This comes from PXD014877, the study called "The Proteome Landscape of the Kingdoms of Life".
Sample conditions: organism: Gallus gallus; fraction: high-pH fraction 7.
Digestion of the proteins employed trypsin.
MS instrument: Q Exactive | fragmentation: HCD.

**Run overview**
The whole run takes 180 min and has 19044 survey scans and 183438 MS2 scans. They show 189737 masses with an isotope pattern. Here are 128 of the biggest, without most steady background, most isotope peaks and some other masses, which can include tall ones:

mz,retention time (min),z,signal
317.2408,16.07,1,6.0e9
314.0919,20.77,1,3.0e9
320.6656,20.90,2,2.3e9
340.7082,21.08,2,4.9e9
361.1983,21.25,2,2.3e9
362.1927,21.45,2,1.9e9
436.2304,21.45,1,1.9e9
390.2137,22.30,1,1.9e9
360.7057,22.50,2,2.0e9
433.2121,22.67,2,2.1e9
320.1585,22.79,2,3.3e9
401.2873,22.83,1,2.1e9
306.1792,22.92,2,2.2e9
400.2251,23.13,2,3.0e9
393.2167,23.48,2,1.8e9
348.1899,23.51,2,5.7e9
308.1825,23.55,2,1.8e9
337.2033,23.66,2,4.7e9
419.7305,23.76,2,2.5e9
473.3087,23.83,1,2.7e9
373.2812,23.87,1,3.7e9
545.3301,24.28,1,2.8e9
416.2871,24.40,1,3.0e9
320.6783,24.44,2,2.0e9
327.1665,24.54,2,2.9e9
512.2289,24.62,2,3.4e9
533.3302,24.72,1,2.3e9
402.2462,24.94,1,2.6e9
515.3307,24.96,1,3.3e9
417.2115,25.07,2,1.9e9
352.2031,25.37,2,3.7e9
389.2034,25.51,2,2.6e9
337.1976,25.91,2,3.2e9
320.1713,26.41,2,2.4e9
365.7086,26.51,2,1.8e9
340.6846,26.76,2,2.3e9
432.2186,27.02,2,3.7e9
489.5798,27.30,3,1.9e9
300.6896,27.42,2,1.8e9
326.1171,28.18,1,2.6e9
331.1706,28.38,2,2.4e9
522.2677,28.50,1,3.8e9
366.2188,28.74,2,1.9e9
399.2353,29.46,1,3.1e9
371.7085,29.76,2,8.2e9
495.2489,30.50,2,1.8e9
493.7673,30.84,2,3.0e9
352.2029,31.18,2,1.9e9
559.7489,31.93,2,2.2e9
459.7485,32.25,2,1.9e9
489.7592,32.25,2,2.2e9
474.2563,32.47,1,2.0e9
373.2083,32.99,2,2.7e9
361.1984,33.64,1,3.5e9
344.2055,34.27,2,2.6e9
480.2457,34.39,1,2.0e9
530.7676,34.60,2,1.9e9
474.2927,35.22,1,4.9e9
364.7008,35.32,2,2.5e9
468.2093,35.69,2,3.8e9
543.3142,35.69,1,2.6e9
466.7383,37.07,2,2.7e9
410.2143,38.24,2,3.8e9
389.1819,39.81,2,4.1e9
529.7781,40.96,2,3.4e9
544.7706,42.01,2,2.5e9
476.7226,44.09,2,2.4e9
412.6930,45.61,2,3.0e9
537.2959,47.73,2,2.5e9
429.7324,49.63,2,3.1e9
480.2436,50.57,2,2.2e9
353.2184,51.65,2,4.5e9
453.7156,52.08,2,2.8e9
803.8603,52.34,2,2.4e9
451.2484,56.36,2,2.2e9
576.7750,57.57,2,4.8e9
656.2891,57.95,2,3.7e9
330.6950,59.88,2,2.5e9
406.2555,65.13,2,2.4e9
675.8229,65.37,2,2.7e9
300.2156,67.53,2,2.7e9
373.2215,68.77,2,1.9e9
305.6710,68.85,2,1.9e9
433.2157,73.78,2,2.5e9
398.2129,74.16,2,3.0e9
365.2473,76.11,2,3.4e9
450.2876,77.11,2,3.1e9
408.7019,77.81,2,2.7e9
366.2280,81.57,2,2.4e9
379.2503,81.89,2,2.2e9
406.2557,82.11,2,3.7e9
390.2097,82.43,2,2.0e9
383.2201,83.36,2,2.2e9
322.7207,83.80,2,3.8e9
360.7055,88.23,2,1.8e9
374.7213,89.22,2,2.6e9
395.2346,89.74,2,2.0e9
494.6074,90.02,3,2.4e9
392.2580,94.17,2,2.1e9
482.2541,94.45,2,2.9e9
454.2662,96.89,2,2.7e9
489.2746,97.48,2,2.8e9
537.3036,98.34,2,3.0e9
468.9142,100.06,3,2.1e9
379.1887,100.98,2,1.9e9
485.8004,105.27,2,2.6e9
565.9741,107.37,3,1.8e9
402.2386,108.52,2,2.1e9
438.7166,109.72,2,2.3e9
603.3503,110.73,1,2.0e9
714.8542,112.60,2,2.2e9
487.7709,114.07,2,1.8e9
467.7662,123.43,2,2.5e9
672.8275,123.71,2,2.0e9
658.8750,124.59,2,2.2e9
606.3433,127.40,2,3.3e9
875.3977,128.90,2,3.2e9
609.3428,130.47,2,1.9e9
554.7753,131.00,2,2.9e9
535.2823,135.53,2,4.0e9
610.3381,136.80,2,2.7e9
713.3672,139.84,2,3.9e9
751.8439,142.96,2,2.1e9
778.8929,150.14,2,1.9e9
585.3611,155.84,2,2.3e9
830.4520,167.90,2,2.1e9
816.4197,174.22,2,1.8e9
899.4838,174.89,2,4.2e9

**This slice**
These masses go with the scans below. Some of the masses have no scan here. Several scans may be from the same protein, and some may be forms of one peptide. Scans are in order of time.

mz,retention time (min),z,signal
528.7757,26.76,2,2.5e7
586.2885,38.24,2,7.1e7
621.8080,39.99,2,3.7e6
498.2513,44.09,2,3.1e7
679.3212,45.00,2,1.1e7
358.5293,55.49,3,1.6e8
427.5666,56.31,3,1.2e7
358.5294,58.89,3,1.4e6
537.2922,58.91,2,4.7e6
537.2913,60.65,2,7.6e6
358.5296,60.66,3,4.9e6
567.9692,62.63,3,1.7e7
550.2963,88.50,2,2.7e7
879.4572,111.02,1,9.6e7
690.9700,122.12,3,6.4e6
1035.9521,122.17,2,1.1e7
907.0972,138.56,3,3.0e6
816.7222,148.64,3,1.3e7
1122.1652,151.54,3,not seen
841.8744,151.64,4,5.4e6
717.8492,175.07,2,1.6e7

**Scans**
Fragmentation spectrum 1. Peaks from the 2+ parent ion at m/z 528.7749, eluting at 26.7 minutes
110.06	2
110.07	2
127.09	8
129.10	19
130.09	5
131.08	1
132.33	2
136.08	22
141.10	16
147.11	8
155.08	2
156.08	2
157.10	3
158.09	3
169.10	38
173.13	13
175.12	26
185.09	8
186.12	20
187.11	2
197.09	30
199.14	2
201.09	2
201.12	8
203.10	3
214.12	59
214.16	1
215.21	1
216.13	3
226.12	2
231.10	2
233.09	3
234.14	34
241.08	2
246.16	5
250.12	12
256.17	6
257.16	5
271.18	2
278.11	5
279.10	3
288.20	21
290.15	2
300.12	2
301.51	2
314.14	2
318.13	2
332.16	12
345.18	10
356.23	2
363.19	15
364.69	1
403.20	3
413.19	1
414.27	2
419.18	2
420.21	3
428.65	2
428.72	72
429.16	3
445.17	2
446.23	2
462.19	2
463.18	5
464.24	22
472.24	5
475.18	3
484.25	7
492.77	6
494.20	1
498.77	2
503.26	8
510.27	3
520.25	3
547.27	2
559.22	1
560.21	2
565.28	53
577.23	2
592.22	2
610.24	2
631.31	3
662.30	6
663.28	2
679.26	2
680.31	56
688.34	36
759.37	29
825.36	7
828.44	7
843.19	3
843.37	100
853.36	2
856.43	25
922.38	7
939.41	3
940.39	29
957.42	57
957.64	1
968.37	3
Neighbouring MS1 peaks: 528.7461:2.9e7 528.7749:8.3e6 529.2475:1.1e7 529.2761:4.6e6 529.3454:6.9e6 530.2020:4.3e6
Call: LSPAGQQEAR, 0.99
From: Phosphoglycerate mutase 1 (PGAM1, Q5ZLN1)
Labelled peaks: 158.09 (y1-NH3) | 173.13 (a2) | 175.12 (y1) | 201.12 (b2) | 226.12 (int PAG) | 246.16 (y2) | 420.21 (y8-NH3++) | 428.72 (y8++) | 472.24 (y9++) | 503.26 (y4) | 688.34 (y6) | 759.37 (y7) | 856.43 (y8)

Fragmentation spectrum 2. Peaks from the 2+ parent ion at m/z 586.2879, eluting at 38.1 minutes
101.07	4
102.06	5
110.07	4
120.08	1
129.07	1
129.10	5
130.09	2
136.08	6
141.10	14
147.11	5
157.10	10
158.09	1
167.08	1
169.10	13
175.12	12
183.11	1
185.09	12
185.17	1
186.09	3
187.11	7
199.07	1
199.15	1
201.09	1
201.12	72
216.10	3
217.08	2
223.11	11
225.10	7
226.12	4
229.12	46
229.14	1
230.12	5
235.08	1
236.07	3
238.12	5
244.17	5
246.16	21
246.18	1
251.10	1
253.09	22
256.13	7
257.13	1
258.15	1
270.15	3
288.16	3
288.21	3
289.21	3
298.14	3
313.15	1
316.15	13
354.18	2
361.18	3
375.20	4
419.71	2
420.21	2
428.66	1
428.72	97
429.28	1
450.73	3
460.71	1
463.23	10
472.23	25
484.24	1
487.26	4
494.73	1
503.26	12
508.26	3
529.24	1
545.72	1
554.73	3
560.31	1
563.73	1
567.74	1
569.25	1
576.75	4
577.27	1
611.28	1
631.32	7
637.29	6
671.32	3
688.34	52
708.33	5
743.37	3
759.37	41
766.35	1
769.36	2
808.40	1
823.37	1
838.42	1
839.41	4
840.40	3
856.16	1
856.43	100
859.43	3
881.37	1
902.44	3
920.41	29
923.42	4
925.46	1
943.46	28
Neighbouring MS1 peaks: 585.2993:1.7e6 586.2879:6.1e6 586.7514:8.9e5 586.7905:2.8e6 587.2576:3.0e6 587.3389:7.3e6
Relative to scan 1, the neutral mass is about 115.03 Da heavier. Shared peaks include scan 1's y1, y2, y4, y6, y7, y8, y8++ and y9++. Moved by the same mass: scan 1's b2 to 316.15 (b3 here).
Call: DLSPAGQQEAR, 0.99
From: Phosphoglycerate mutase 1 (PGAM1, Q5ZLN1)
Labelled peaks: 101.07 (immonium Q) | 102.06 (immonium E) | 129.07 (int AG) | 141.10 (int PA-CO) | 157.10 (int SP-CO) | 158.09 (y1-NH3) | 167.08 (int SP-H2O) | 169.10 (int PA) | 175.12 (y1) | 185.09 (int SP) | 186.09 (int GQ) | 201.12 (a2) | 226.12 (int PAG) | 229.12 (b2) | 238.12 (int SPA-H2O) | 246.16 (y2) | 256.13 (int SPA) | 288.16 (a3) | 298.14 (b3-H2O) | 313.15 (int SPAG) | 316.15 (b3) | 354.18 (int PAGQ) | 375.20 (y3) | 419.71 (y8-H2O++) | 420.21 (y8-NH3++) | 428.72 (y8++) | 463.23 (y9-H2O++) | 472.23 (y9++) | 484.24 (b5) | 503.26 (y4) | 611.28 (int PAGQQE) | 631.32 (y5) | 688.34 (y6) | 759.37 (y7) | 838.42 (y8-H2O) | 839.41 (y8-NH3) | 856.43 (y8) | 925.46 (y9-H2O) | 943.46 (y9)

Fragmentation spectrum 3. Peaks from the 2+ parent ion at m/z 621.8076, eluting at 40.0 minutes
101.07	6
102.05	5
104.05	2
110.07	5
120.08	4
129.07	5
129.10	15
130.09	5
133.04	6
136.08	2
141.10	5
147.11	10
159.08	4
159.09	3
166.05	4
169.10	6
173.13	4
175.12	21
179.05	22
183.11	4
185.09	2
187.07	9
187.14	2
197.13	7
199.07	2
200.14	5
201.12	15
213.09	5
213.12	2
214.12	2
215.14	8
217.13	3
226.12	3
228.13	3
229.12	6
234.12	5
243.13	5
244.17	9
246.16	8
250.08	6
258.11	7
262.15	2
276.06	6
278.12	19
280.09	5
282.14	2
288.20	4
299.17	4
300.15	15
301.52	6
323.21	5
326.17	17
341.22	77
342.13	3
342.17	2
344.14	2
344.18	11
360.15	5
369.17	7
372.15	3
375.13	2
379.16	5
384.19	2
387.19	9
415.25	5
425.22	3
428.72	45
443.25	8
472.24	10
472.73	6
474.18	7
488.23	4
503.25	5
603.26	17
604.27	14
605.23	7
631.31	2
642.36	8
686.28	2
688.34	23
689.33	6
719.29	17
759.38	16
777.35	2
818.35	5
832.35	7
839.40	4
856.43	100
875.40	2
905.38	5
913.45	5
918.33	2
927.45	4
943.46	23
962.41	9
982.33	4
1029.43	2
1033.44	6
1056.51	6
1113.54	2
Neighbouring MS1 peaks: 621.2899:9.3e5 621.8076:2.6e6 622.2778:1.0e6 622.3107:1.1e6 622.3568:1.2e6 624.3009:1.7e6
Relative to scan 2, the neutral mass is about 71.04 Da heavier. Recurring here: that scan's y4, y5, y6, y7, y8, y8++, y9 and y9++. Shifted by that mass: that scan's b2 to 300.15 (b3 here), b3 to 387.19 (b4 here).
Call: ADLSPAGQQEAR, 0.99
From: Phosphoglycerate mutase 1 (PGAM1, Q5ZLN1)
Labelled peaks: 101.07 (immonium Q) | 102.05 (immonium E) | 159.08 (a2) | 175.12 (y1) | 187.07 (b2) | 226.12 (int PAG) | 246.16 (y2) | 282.14 (b3-H2O) | 300.15 (b3) | 369.17 (b4-H2O) | 387.19 (b4) | 428.72 (y8++) | 472.24 (y9++) | 503.25 (y4) | 631.31 (y5) | 688.34 (y6) | 759.38 (y7) | 839.40 (y8-NH3) | 856.43 (y8) | 943.46 (y9)

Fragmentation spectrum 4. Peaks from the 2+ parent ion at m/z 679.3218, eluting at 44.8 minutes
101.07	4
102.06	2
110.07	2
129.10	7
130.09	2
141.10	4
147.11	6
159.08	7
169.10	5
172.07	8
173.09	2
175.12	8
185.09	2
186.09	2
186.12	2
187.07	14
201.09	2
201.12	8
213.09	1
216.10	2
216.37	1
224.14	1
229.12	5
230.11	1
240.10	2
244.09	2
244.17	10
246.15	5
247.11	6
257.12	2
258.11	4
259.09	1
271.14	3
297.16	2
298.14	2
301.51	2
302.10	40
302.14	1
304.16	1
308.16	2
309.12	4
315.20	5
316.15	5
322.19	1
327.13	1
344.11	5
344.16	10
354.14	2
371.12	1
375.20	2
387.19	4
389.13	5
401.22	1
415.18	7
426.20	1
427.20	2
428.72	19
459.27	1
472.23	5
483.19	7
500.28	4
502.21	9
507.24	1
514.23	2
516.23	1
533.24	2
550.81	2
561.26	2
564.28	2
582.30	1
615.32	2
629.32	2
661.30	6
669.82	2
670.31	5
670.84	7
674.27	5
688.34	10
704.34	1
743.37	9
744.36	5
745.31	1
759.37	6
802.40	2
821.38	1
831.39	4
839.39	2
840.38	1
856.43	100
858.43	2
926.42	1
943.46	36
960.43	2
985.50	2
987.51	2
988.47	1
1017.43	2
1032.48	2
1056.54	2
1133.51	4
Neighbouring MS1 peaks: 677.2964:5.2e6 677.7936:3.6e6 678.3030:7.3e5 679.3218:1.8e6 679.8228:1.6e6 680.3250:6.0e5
Relative to scan 3, the neutral mass is about 115.03 Da heavier. The peaks in common include scan 3's y1, y2, y6, y7, y8, y8++, y9 and y9++. Moved by the same mass: that scan's b2 to 302.10 (b3 here), b3 to 415.18 (b4 here), b4 to 502.21 (b5 here).
Call: DADLSPAGQQEAR, 0.99
From: Phosphoglycerate mutase 1 (PGAM1, Q5ZLN1)
Labelled peaks: 101.07 (immonium Q) | 102.06 (immonium E) | 141.10 (int PA-CO) | 159.08 (a2) | 169.10 (int PA) | 173.09 (int EA-CO) | 175.12 (y1) | 185.09 (int SP) | 186.09 (int GQ) | 187.07 (b2) | 201.09 (int EA) | 201.12 (int LS) | 229.12 (int DL) | 230.11 (int QE-CO) | 240.10 (int QE-H2O) | 246.15 (y2) | 257.12 (int QQ) | 258.11 (int QE) | 298.14 (int DLS-H2O) | 302.10 (b3) | 316.15 (int DLS) | 375.20 (y3) | 387.19 (a4) | 415.18 (b4) | 428.72 (y8++) | 472.23 (y9++) | 502.21 (b5) | 670.31 (b7) | 688.34 (y6) | 759.37 (y7) | 839.39 (y8-NH3) | 856.43 (y8) | 926.42 (y9-NH3) | 943.46 (y9) | 1056.54 (y10)

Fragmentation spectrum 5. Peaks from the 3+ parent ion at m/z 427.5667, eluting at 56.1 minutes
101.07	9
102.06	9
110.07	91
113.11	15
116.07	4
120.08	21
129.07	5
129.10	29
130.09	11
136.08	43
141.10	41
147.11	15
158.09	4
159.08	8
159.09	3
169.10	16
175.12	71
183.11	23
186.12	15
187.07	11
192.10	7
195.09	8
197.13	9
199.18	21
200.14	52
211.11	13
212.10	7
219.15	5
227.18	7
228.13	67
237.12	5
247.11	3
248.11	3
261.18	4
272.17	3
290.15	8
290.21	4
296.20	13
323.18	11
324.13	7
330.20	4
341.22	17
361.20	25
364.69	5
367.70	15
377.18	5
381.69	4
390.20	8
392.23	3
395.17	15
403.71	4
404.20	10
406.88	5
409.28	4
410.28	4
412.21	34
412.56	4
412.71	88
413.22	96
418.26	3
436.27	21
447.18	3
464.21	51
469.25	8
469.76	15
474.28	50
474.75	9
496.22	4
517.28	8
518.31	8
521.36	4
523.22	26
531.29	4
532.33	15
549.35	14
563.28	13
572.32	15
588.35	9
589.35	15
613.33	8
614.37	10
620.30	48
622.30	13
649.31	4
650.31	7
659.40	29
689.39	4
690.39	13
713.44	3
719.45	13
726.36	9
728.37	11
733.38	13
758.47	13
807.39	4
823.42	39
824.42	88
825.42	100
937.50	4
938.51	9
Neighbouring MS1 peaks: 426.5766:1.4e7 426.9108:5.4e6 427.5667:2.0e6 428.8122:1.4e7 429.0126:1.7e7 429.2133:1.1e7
Call: HGEAQVK[+57.0215]IWR, 0.90
From: Phosphoglycerate mutase 1 (PGAM1, Q5ZLN1) (or a close relative)
Labelled peaks: 101.07 (immonium Q) | 102.06 (immonium E) | 110.07 (immonium H) | 158.09 (y1-NH3) | 159.09 (immonium W) | 175.12 (y1) | 195.09 (b2) | 324.13 (b3) | 330.20 (y4++) | 361.20 (y2) | 395.17 (b4) | 404.20 (b7++) | 474.28 (y3) | 523.22 (b5) | 572.32 (y9++) | 622.30 (b6) | 659.40 (y4) | 758.47 (y5)

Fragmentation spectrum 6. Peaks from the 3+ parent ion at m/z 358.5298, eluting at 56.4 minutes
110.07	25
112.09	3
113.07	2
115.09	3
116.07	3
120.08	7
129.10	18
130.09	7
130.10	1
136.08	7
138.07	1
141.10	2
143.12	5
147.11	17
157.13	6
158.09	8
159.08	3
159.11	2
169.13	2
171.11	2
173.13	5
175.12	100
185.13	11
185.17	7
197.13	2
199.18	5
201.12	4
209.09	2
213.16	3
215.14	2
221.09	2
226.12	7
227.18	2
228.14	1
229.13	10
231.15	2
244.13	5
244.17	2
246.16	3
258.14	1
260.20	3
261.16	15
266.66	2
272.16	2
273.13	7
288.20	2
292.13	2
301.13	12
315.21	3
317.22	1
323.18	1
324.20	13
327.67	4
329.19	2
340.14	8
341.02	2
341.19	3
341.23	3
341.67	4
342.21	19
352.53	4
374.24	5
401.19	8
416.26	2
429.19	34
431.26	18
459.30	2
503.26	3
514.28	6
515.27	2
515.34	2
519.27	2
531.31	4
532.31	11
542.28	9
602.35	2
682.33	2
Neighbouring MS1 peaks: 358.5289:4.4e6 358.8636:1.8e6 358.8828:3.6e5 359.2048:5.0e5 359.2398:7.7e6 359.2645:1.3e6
Call: HYGALTGLNK, 0.99
From: Phosphoglycerate mutase 1 (PGAM1, Q5ZLN1)
Labelled peaks: 110.07 (immonium H) | 129.10 (y1-H2O) | 130.09 (y1-NH3) | 136.08 (immonium Y) | 147.11 (y1) | 244.13 (y2-NH3) | 258.14 (y5-NH3++) | 261.16 (y2) | 266.66 (y5++) | 273.13 (a2) | 292.13 (int YGA) | 301.13 (b2) | 340.14 (b3-H2O) | 341.67 (b7-H2O++) | 352.53 (parent-H2O+++) | 374.24 (y3) | 401.19 (a4) | 429.19 (b4) | 431.26 (y4) | 514.28 (a5) | 532.31 (y5) | 542.28 (b5) | 682.33 (b7-H2O)

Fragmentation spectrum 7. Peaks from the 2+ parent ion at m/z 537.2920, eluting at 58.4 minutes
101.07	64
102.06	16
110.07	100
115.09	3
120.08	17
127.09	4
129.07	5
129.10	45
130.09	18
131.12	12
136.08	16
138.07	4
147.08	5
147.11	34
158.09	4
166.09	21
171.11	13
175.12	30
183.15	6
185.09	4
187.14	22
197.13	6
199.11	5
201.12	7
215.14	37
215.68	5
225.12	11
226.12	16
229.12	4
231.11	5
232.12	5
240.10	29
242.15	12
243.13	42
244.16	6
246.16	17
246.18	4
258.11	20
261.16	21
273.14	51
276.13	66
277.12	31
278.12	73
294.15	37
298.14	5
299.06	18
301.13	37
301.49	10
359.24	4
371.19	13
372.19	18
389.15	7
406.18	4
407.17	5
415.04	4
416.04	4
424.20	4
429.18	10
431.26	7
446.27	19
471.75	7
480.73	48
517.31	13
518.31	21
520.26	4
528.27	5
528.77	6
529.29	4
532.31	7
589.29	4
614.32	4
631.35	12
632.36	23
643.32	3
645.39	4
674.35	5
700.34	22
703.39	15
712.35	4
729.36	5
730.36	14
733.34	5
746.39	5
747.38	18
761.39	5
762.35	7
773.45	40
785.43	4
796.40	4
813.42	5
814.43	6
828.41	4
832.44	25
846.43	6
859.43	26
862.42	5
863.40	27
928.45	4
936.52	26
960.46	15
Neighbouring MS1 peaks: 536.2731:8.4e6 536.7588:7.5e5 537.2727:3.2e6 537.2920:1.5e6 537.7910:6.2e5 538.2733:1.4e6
Same neutral mass as scan 6, in a different charge state, but 2 min later. Shared peaks include that scan's b2, b4, y1, y2, y4 and y5.
Call: HYGALTGLNK, 0.99
From: Phosphoglycerate mutase 1 (PGAM1, Q5ZLN1)
Labelled peaks: 110.07 (immonium H) | 129.10 (y1-H2O) | 130.09 (y1-NH3) | 136.08 (immonium Y) | 147.11 (y1) | 242.15 (int GAL) | 261.16 (y2) | 273.14 (a2) | 301.13 (b2) | 429.18 (b4) | 431.26 (y4) | 528.77 (parent-NH3++) | 532.31 (y5) | 643.32 (b6) | 645.39 (y6) | 700.34 (b7) | 773.45 (y8) | 785.43 (a8) | 813.42 (b8) | 936.52 (y9)

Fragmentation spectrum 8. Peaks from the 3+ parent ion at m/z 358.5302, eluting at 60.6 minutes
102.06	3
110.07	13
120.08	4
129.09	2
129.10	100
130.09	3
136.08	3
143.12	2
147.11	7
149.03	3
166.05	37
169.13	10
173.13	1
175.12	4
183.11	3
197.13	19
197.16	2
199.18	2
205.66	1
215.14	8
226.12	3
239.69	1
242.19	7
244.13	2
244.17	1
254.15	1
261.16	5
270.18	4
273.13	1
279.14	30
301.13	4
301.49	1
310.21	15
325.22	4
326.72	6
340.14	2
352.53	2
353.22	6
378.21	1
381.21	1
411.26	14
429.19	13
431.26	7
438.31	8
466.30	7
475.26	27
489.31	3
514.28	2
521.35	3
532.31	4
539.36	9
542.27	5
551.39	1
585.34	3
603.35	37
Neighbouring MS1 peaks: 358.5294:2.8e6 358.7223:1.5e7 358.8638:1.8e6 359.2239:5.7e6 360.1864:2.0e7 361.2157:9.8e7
Same neutral mass as scan 7, in a different charge state, but 2 min later. Shared peaks include scan 7's b2, b4, y1, y2, y4 and y5.
Call: HYGALTGLNK, 0.99
From: Phosphoglycerate mutase 1 (PGAM1, Q5ZLN1)
Labelled peaks: 110.07 (immonium H) | 129.10 (y1-H2O) | 130.09 (y1-NH3) | 136.08 (immonium Y) | 147.11 (y1) | 244.13 (y2-NH3) | 261.16 (y2) | 273.13 (a2) | 301.13 (b2) | 340.14 (b3-H2O) | 352.53 (parent-H2O+++) | 429.19 (b4) | 431.26 (y4) | 514.28 (a5) | 532.31 (y5) | 542.27 (b5)

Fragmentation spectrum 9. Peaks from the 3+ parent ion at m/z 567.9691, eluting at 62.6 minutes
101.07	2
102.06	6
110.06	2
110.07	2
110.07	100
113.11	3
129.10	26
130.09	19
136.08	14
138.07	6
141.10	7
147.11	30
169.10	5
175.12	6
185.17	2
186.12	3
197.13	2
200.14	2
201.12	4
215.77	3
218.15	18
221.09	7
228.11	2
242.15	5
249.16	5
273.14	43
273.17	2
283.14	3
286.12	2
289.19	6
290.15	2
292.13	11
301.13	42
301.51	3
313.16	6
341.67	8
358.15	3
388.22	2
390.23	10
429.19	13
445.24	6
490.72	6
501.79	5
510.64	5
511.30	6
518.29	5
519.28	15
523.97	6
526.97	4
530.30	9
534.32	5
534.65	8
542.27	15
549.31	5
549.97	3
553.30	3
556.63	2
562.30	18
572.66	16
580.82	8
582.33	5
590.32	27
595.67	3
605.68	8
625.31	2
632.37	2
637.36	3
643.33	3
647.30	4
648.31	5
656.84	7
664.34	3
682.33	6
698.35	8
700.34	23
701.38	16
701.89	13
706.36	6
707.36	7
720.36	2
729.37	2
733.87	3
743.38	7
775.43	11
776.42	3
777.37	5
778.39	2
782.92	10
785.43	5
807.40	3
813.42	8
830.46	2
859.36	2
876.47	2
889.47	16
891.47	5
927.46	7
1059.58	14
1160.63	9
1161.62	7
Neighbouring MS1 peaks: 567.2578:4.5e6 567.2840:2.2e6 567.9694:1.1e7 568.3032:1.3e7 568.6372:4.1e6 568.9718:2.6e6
Compared with scan 7, the neutral mass is about 628.32 Da heavier. The peaks in common include that scan's b2, b4, b6, b7, b8 and y1. Shifted by that mass: that scan's y2 to 889.47 (y8 here), y4 to 1059.58 (y10 here), y5 to 1160.63 (y11 here).
Call: HYGALTGLNK[+57.0215]AETAAK, 0.90
From: Phosphoglycerate mutase 1 (PGAM1, Q5ZLN1)
Labelled peaks: 102.06 (immonium E) | 110.07 (immonium H) | 129.10 (y1-H2O) | 130.09 (y1-NH3) | 136.08 (immonium Y) | 147.11 (y1) | 200.14 (y2-H2O) | 201.12 (y2-NH3) | 218.15 (y2) | 221.09 (int YG) | 242.15 (int GAL) | 273.14 (a2) | 289.19 (y3) | 292.13 (int YGA) | 301.13 (b2) | 313.16 (b6-H2O++) | 341.67 (b7-H2O++) | 358.15 (b3) | 388.22 (y7++) | 390.23 (y4) | 429.19 (b4) | 445.24 (y8++) | 501.79 (y9++) | 519.28 (y5) | 530.30 (y10++) | 542.27 (b5) | 562.30 (parent-NH3+++) | 580.82 (y11++) | 590.32 (y6) | 625.31 (b6-H2O) | 637.36 (y12++) | 643.33 (b6) | 656.84 (b12++) | 682.33 (b7-H2O) | 698.35 (b13-H2O++) | 700.34 (b7) | 701.38 (y14++) | 707.36 (b13++) | 733.87 (b14-H2O++) | 775.43 (y7) | 778.39 (b15++) | 782.92 (y15++) | 785.43 (a8) | 813.42 (b8) | 889.47 (y8) | 927.46 (b9) | 1059.58 (y10) | 1160.63 (y11)

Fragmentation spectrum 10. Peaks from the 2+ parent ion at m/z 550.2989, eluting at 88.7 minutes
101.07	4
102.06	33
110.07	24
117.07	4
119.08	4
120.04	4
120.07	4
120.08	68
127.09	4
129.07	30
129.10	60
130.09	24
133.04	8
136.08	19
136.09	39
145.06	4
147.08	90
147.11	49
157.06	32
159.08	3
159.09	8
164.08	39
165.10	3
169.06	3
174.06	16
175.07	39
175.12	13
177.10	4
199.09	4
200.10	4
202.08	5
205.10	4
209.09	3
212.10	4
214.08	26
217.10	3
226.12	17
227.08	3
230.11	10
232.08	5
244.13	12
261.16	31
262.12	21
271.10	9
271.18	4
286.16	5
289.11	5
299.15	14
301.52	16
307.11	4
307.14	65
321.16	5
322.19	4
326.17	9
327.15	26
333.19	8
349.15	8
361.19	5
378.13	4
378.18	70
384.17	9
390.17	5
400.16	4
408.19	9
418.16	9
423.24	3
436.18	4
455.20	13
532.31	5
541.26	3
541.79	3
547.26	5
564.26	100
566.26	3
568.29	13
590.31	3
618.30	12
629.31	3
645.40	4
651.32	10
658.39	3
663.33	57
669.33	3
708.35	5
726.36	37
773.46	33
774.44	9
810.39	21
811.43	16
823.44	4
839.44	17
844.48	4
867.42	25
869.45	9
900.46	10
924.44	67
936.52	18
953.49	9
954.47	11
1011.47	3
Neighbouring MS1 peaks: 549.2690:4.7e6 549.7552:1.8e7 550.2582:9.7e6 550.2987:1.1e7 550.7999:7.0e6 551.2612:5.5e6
Compared with scan 7, this peptide measures about 26.01 Da heavier. Shared peaks include scan 7's y1, y2, y5, y6, y8 and y9. Moved by the same mass: scan 7's b2 to 327.15, b4 to 455.20, b6 to 669.33, b7 to 726.36, b8 to 839.44.
Call: [+26.0157]-HYGALTGLNK, 0.85
From: Phosphoglycerate mutase 1 (PGAM1, Q5ZLN1)
Labelled peaks: 110.07 (immonium H) | 129.10 (y1-H2O) | 130.09 (y1-NH3) | 136.08 (immonium Y) | 136.09 (a1) | 147.11 (y1) | 164.08 (b1) | 244.13 (y2-NH3) | 261.16 (y2) | 299.15 (a2) | 326.17 (b6-H2O++) | 327.15 (b2) | 384.17 (b3) | 455.20 (b4) | 532.31 (y5) | 541.79 (parent-NH3++) | 568.29 (b5) | 645.40 (y6) | 651.32 (b6-H2O) | 669.33 (b6) | 708.35 (b7-H2O) | 726.36 (b7) | 773.46 (y8) | 839.44 (b8) | 936.52 (y9) | 953.49 (b9)

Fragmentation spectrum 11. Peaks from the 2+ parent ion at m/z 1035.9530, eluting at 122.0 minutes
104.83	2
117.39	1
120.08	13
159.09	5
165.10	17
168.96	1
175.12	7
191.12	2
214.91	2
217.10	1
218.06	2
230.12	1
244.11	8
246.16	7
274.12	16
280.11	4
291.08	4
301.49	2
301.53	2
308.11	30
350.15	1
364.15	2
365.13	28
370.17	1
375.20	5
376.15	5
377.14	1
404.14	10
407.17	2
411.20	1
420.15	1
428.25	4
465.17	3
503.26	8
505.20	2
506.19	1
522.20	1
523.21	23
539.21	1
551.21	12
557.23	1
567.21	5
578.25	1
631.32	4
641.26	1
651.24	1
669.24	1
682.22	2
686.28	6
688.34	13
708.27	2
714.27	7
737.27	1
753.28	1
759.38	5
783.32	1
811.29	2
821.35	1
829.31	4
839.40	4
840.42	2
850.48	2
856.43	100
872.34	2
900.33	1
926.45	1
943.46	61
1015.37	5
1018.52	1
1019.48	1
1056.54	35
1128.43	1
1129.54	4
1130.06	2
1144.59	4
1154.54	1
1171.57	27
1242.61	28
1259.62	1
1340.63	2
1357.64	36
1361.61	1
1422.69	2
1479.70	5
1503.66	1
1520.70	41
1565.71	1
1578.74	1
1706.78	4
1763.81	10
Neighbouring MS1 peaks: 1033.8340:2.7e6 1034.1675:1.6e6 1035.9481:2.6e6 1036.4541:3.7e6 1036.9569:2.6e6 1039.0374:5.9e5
Relative to scan 4, this peptide measures about 713.26 Da heavier. Recurring here: scan 4's y1, y2, y3, y6, y7, y8, y9 and y10. Moved by the same mass: that scan's b2 to 900.33 (b7 here), b3 to 1015.37 (b8 here).
Call: FC[+57.0215]GWYDADLSPAGQQEAR, 0.99
From: Phosphoglycerate mutase 1 (PGAM1, Q5ZLN1)
Labelled peaks: 120.08 (immonium F) | 159.09 (immonium W) | 175.12 (y1) | 218.06 (int C[+57.0215]G) | 244.11 (int GW) | 246.16 (y2) | 280.11 (a2) | 308.11 (b2) | 350.15 (int WY) | 365.13 (b3) | 375.20 (y3) | 404.14 (int C[+57.0215]GW) | 407.17 (int GWY) | 503.26 (y4) | 522.20 (int GWYD) | 523.21 (a4) | 551.21 (b4) | 567.21 (int C[+57.0215]GWY) | 631.32 (y5) | 686.28 (a5) | 688.34 (y6) | 714.27 (b5) | 759.38 (y7) | 811.29 (b6-H2O) | 829.31 (b6) | 839.40 (y8-NH3) | 856.43 (y8) | 872.34 (a7) | 900.33 (b7) | 943.46 (y9) | 1015.37 (b8) | 1056.54 (y10) | 1154.54 (y11-NH3) | 1171.57 (y11) | 1242.61 (y12) | 1357.64 (y13) | 1503.66 (y14-NH3) | 1520.70 (y14) | 1706.78 (y15) | 1763.81 (y16)

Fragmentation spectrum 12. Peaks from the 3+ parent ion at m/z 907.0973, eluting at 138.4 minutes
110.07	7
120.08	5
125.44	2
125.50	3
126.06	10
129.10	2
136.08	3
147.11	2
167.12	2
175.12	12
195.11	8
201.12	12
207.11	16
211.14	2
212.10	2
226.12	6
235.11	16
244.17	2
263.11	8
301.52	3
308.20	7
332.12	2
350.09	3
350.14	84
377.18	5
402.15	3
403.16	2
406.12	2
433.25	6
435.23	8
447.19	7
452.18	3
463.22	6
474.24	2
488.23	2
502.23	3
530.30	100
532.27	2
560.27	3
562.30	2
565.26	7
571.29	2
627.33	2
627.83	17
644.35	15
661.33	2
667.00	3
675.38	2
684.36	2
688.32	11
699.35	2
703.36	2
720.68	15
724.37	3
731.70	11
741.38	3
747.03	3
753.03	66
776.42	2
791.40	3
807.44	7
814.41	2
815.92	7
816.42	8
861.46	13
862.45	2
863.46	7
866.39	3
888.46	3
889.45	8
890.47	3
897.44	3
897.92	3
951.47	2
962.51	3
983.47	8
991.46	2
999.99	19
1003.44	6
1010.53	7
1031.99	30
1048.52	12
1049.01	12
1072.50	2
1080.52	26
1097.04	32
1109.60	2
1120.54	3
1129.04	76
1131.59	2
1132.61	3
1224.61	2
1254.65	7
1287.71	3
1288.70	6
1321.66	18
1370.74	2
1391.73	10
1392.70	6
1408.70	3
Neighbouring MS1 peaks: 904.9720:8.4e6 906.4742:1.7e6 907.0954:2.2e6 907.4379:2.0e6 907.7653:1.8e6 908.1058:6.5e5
Call: SFDIPPPPM[+15.9949]QSDHPFFSTISK[+57.0215]DR, 0.70
From: Phosphoglycerate mutase 1 (PGAM1, Q5ZLN1), if the peptide is right
Labelled peaks: 110.07 (immonium H) | 120.08 (immonium F) | 175.12 (y1) | 207.11 (a2) | 235.11 (b2) | 308.20 (int IPP) | 332.12 (b3-H2O) | 350.14 (b3) | 435.23 (a4) | 463.22 (b4) | 560.27 (b5) | 562.30 (y4) | 627.83 (y10++) | 675.38 (y5) | 776.42 (y6) | 863.46 (y7) | 951.47 (y16-CH4SO++) | 983.47 (y16++) | 999.99 (y17-CH4SO++) | 1010.53 (y8) | 1031.99 (y17++) | 1048.52 (y18-CH4SO++) | 1080.52 (y18++) | 1097.04 (y19-CH4SO++) | 1120.54 (y19-NH3++) | 1129.04 (y19++) | 1254.65 (y10) | 1391.73 (y11)

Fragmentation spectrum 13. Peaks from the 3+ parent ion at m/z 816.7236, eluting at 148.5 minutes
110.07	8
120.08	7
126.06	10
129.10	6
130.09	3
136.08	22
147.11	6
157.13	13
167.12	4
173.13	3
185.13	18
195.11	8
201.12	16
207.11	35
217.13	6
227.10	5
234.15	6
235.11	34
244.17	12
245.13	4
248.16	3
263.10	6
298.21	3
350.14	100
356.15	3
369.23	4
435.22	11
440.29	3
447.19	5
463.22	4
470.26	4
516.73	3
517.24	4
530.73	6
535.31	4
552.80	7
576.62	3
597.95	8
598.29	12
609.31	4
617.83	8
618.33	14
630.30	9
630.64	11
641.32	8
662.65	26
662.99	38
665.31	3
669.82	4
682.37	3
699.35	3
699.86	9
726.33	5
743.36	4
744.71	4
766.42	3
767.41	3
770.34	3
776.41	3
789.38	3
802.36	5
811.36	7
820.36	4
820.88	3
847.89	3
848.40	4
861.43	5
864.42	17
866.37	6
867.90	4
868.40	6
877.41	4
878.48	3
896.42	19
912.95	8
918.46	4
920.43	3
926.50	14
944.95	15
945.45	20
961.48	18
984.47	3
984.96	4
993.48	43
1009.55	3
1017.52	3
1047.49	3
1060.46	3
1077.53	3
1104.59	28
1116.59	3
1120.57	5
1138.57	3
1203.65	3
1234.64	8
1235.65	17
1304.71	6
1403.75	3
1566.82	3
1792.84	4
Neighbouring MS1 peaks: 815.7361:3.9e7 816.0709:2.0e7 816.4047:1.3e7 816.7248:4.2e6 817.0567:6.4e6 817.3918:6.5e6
Call: SFDIPPPPM[+15.9949]QSDH[+57.0215]PFFSTISK, 0.75
From: Phosphoglycerate mutase 1 (PGAM1, Q5ZLN1), if the peptide is right
Labelled peaks: 110.07 (immonium H) | 120.08 (immonium F) | 129.10 (y1-H2O) | 130.09 (y1-NH3) | 147.11 (y1) | 207.11 (a2) | 234.15 (y2) | 235.11 (b2) | 350.14 (b3) | 435.22 (a4) | 463.22 (b4) | 535.31 (y5) | 682.37 (y6) | 847.89 (y14++) | 848.40 (y14++ M+1) | 864.42 (y15-CH4SO++) | 896.42 (y15++) | 912.95 (y16-CH4SO++) | 926.50 (y8) | 944.95 (y16++) | 945.45 (y16++ M+1) | 961.48 (y17-CH4SO++) | 984.47 (y17-H2O++) | 984.96 (y17-NH3++) | 993.48 (y17++) | 1120.57 (y9)

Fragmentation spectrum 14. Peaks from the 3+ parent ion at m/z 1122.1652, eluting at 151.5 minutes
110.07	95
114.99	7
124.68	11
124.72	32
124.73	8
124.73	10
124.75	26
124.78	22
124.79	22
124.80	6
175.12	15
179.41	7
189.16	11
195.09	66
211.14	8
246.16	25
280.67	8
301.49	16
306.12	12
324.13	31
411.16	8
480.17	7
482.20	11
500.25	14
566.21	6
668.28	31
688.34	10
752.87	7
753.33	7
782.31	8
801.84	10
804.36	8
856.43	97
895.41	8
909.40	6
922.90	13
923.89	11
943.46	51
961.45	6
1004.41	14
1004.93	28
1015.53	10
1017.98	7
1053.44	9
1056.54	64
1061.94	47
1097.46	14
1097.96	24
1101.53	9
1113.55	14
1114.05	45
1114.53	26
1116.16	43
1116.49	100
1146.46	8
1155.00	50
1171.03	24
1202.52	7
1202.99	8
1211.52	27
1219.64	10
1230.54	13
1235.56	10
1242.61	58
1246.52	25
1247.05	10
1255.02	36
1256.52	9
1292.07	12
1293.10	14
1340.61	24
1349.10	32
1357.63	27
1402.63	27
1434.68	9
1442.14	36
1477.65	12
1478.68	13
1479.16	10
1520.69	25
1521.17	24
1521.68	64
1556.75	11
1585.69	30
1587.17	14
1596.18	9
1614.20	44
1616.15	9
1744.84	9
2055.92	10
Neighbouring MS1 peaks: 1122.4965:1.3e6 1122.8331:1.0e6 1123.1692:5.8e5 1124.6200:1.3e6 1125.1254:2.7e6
Against scan 11, the neutral mass is about 1293.58 Da heavier. The peaks in common include scan 11's y2, y6, y8, y9, y10, y12, y13 and y14.
Call: HGESAWNLENRFC[+57.0215]GWYDADLSPAGQQEAR, 0.99
From: Phosphoglycerate mutase 1 (PGAM1, Q5ZLN1)
Labelled peaks: 110.07 (immonium H) | 175.12 (y1) | 195.09 (b2) | 246.16 (y2) | 306.12 (b3-H2O) | 324.13 (b3) | 411.16 (b4) | 482.20 (b5) | 668.28 (b6) | 688.34 (y6) | 782.31 (b7) | 856.43 (y8) | 895.41 (b8) | 922.90 (b15++) | 943.46 (y9) | 1004.41 (b16++) | 1053.44 (b17-NH3++) | 1056.54 (y10) | 1061.94 (b17++) | 1097.46 (b18++) | 1097.96 (b18++ M+1) | 1116.16 (parent-H2O+++) | 1116.49 (parent-NH3+++) | 1146.46 (b19-NH3++) | 1155.00 (b19++) | 1171.03 (y20++) | 1202.52 (b20-H2O++) | 1202.99 (b20-NH3++) | 1211.52 (b20++) | 1235.56 (y21++) | 1242.61 (y12) | 1246.52 (b21-NH3++) | 1255.02 (b21++) | 1292.07 (y22++) | 1340.61 (y13-NH3) | 1349.10 (y23++) | 1357.63 (y13) | 1442.14 (y24++) | 1477.65 (y25++) | 1520.69 (y14) | 1521.17 (y26++) | 1521.68 (y26++ M+1) | 1585.69 (y27++) | 1587.17 (b28-NH3++) | 1614.20 (y28++)

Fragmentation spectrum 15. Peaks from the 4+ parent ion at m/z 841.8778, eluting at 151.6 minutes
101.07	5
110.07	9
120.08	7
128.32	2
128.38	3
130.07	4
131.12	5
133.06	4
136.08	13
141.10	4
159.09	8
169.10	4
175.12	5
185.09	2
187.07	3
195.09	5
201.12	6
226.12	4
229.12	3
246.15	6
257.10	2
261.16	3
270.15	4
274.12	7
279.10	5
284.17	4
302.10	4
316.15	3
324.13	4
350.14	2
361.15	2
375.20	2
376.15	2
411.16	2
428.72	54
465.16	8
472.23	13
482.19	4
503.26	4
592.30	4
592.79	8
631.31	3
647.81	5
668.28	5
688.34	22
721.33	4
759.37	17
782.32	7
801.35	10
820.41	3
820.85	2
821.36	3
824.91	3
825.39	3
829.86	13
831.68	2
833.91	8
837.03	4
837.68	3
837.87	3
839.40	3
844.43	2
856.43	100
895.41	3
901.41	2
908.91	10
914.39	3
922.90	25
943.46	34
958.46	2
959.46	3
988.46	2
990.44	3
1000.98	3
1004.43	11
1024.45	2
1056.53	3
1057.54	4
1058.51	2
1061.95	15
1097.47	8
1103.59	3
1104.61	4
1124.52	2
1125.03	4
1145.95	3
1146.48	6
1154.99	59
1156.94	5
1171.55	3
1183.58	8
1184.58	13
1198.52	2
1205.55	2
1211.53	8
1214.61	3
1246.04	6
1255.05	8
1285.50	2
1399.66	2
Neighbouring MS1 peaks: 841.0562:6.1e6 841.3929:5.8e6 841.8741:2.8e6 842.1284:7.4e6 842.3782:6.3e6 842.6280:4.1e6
Same neutral mass as scan 14, in a different charge state and at about the same time. Recurring here: that scan's b20++, b21++, y1, y2, y6, y8, y9 and y10.
Call: HGESAWNLENRFC[+57.0215]GWYDADLSPAGQQEAR, 0.99
From: Phosphoglycerate mutase 1 (PGAM1, Q5ZLN1)
Labelled peaks: 101.07 (immonium Q) | 110.07 (immonium H) | 120.08 (immonium F) | 136.08 (immonium Y) | 141.10 (int PA-CO) | 159.09 (immonium W) | 169.10 (int PA) | 175.12 (y1) | 185.09 (int SP) | 187.07 (int GE) | 195.09 (b2) | 201.12 (int LS) | 226.12 (int PAG) | 229.12 (int DL) | 246.15 (y2) | 279.10 (int YD) | 302.10 (int DAD) | 316.15 (int DLS) | 324.13 (b3) | 350.14 (int YDA) | 375.20 (y3) | 411.16 (b4) | 428.72 (y8++) | 465.16 (int YDAD) | 472.23 (y9++) | 482.19 (b5) | 503.26 (y4) | 631.31 (y5) | 647.81 (b11++) | 668.28 (b6) | 688.34 (y6) | 721.33 (b12++) | 759.37 (y7) | 782.32 (b7) | 801.35 (b13++) | 820.85 (b14-H2O++) | 821.36 (b14-NH3++) | 829.86 (b14++) | 837.03 (b21+++) | 839.40 (y8-NH3) | 856.43 (y8) | 895.41 (b8) | 914.39 (b15-NH3++) | 922.90 (b15++) | 943.46 (y9) | 1004.43 (b16++) | 1024.45 (b9) | 1056.53 (y10) | 1057.54 (y10 M+1) | 1061.95 (b17++) | 1097.47 (b18++) | 1146.48 (b19-NH3++) | 1154.99 (b19++) | 1211.53 (b20++) | 1246.04 (b21-H2O++) | 1255.05 (b21++)

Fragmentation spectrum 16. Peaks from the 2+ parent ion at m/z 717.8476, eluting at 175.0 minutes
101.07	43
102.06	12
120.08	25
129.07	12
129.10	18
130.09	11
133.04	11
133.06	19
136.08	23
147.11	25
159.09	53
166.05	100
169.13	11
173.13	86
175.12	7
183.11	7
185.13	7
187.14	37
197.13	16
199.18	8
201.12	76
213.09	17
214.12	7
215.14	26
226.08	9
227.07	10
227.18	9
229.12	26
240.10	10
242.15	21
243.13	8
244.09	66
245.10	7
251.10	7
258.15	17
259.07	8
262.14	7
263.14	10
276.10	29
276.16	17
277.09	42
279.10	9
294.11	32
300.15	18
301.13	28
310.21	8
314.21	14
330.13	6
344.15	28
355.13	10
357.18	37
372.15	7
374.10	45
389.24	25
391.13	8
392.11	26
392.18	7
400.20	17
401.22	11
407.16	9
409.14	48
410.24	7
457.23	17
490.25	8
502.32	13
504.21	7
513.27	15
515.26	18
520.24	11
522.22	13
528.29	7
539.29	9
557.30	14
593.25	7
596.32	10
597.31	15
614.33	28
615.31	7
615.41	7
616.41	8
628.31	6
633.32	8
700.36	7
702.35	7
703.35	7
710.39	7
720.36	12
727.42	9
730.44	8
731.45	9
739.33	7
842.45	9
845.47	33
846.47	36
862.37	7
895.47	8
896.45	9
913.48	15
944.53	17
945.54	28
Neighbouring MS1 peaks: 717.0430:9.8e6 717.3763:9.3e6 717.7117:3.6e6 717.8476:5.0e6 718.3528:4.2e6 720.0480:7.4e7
Call: TLWNVLDAIDQM[+15.9949], 0.99
From: Phosphoglycerate mutase 1 (PGAM1, Q5ZLN1)
Labelled peaks: 101.07 (immonium Q) | 102.06 (y1-CH4SO) | 159.09 (immonium W) | 166.05 (y1) | 187.14 (a2) | 197.13 (b2-H2O) | 215.14 (b2) | 276.10 (y2-H2O) | 277.09 (y2-NH3) | 294.11 (y2) | 300.15 (int LDA) | 357.18 (int IDQ) | 391.13 (y3-H2O) | 392.11 (y3-NH3) | 400.20 (int WNV) | 401.22 (b3) | 409.14 (y3) | 504.21 (y4-H2O) | 515.26 (b4) | 522.22 (y4) | 593.25 (y5) | 596.32 (b5-H2O) | 597.31 (b5-NH3) | 614.33 (b5) | 710.39 (b6-NH3) | 727.42 (b6) | 842.45 (b7) | 895.47 (b8-H2O) | 896.45 (b8-NH3) | 913.48 (b8)

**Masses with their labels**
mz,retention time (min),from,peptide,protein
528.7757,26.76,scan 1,LSPAGQQEAR,PGAM1
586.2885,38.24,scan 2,DLSPAGQQEAR,PGAM1
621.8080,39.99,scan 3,ADLSPAGQQEAR,PGAM1
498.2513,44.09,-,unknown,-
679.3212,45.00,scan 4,DADLSPAGQQEAR,PGAM1
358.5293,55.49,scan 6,HYGALTGLNK,PGAM1
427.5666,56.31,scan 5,HGEAQVK[+57.0215]IWR,PGAM1 (or a close relative)
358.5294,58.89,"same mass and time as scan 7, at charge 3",HYGALTGLNK,PGAM1
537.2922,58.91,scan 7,HYGALTGLNK,PGAM1
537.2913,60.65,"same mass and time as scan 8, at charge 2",HYGALTGLNK,PGAM1
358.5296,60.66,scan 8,HYGALTGLNK,PGAM1
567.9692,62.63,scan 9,HYGALTGLNK[+57.0215]AETAAK,PGAM1
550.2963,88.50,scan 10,[+26.0157]-HYGALTGLNK,PGAM1
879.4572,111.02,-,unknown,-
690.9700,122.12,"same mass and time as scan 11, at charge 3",FC[+57.0215]GWYDADLSPAGQQEAR,PGAM1
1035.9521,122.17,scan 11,FC[+57.0215]GWYDADLSPAGQQEAR,PGAM1
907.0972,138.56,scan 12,SFDIPPPPM[+15.9949]QSDHPFFSTISK[+57.0215]DR (uncertain),"PGAM1, if the peptide is right"
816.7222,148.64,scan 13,SFDIPPPPM[+15.9949]QSDH[+57.0215]PFFSTISK (uncertain),"PGAM1, if the peptide is right"
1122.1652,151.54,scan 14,HGESAWNLENRFC[+57.0215]GWYDADLSPAGQQEAR,PGAM1
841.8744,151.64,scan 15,HGESAWNLENRFC[+57.0215]GWYDADLSPAGQQEAR,PGAM1
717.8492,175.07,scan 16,TLWNVLDAIDQM[+15.9949],PGAM1

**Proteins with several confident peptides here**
- Scans 1, 2, 3, 4, 5, 6, 7, 8, 9, 10, 11, 14, 15 and 16: 10 peptides of Phosphoglycerate mutase 1 (PGAM1, Q5ZLN1). These scans cover residues 11-39, 66-77 and 91-116 of its 254 residues. 1 of the peptides could also come from a close relative. Scans 12 and 13 may belong here too.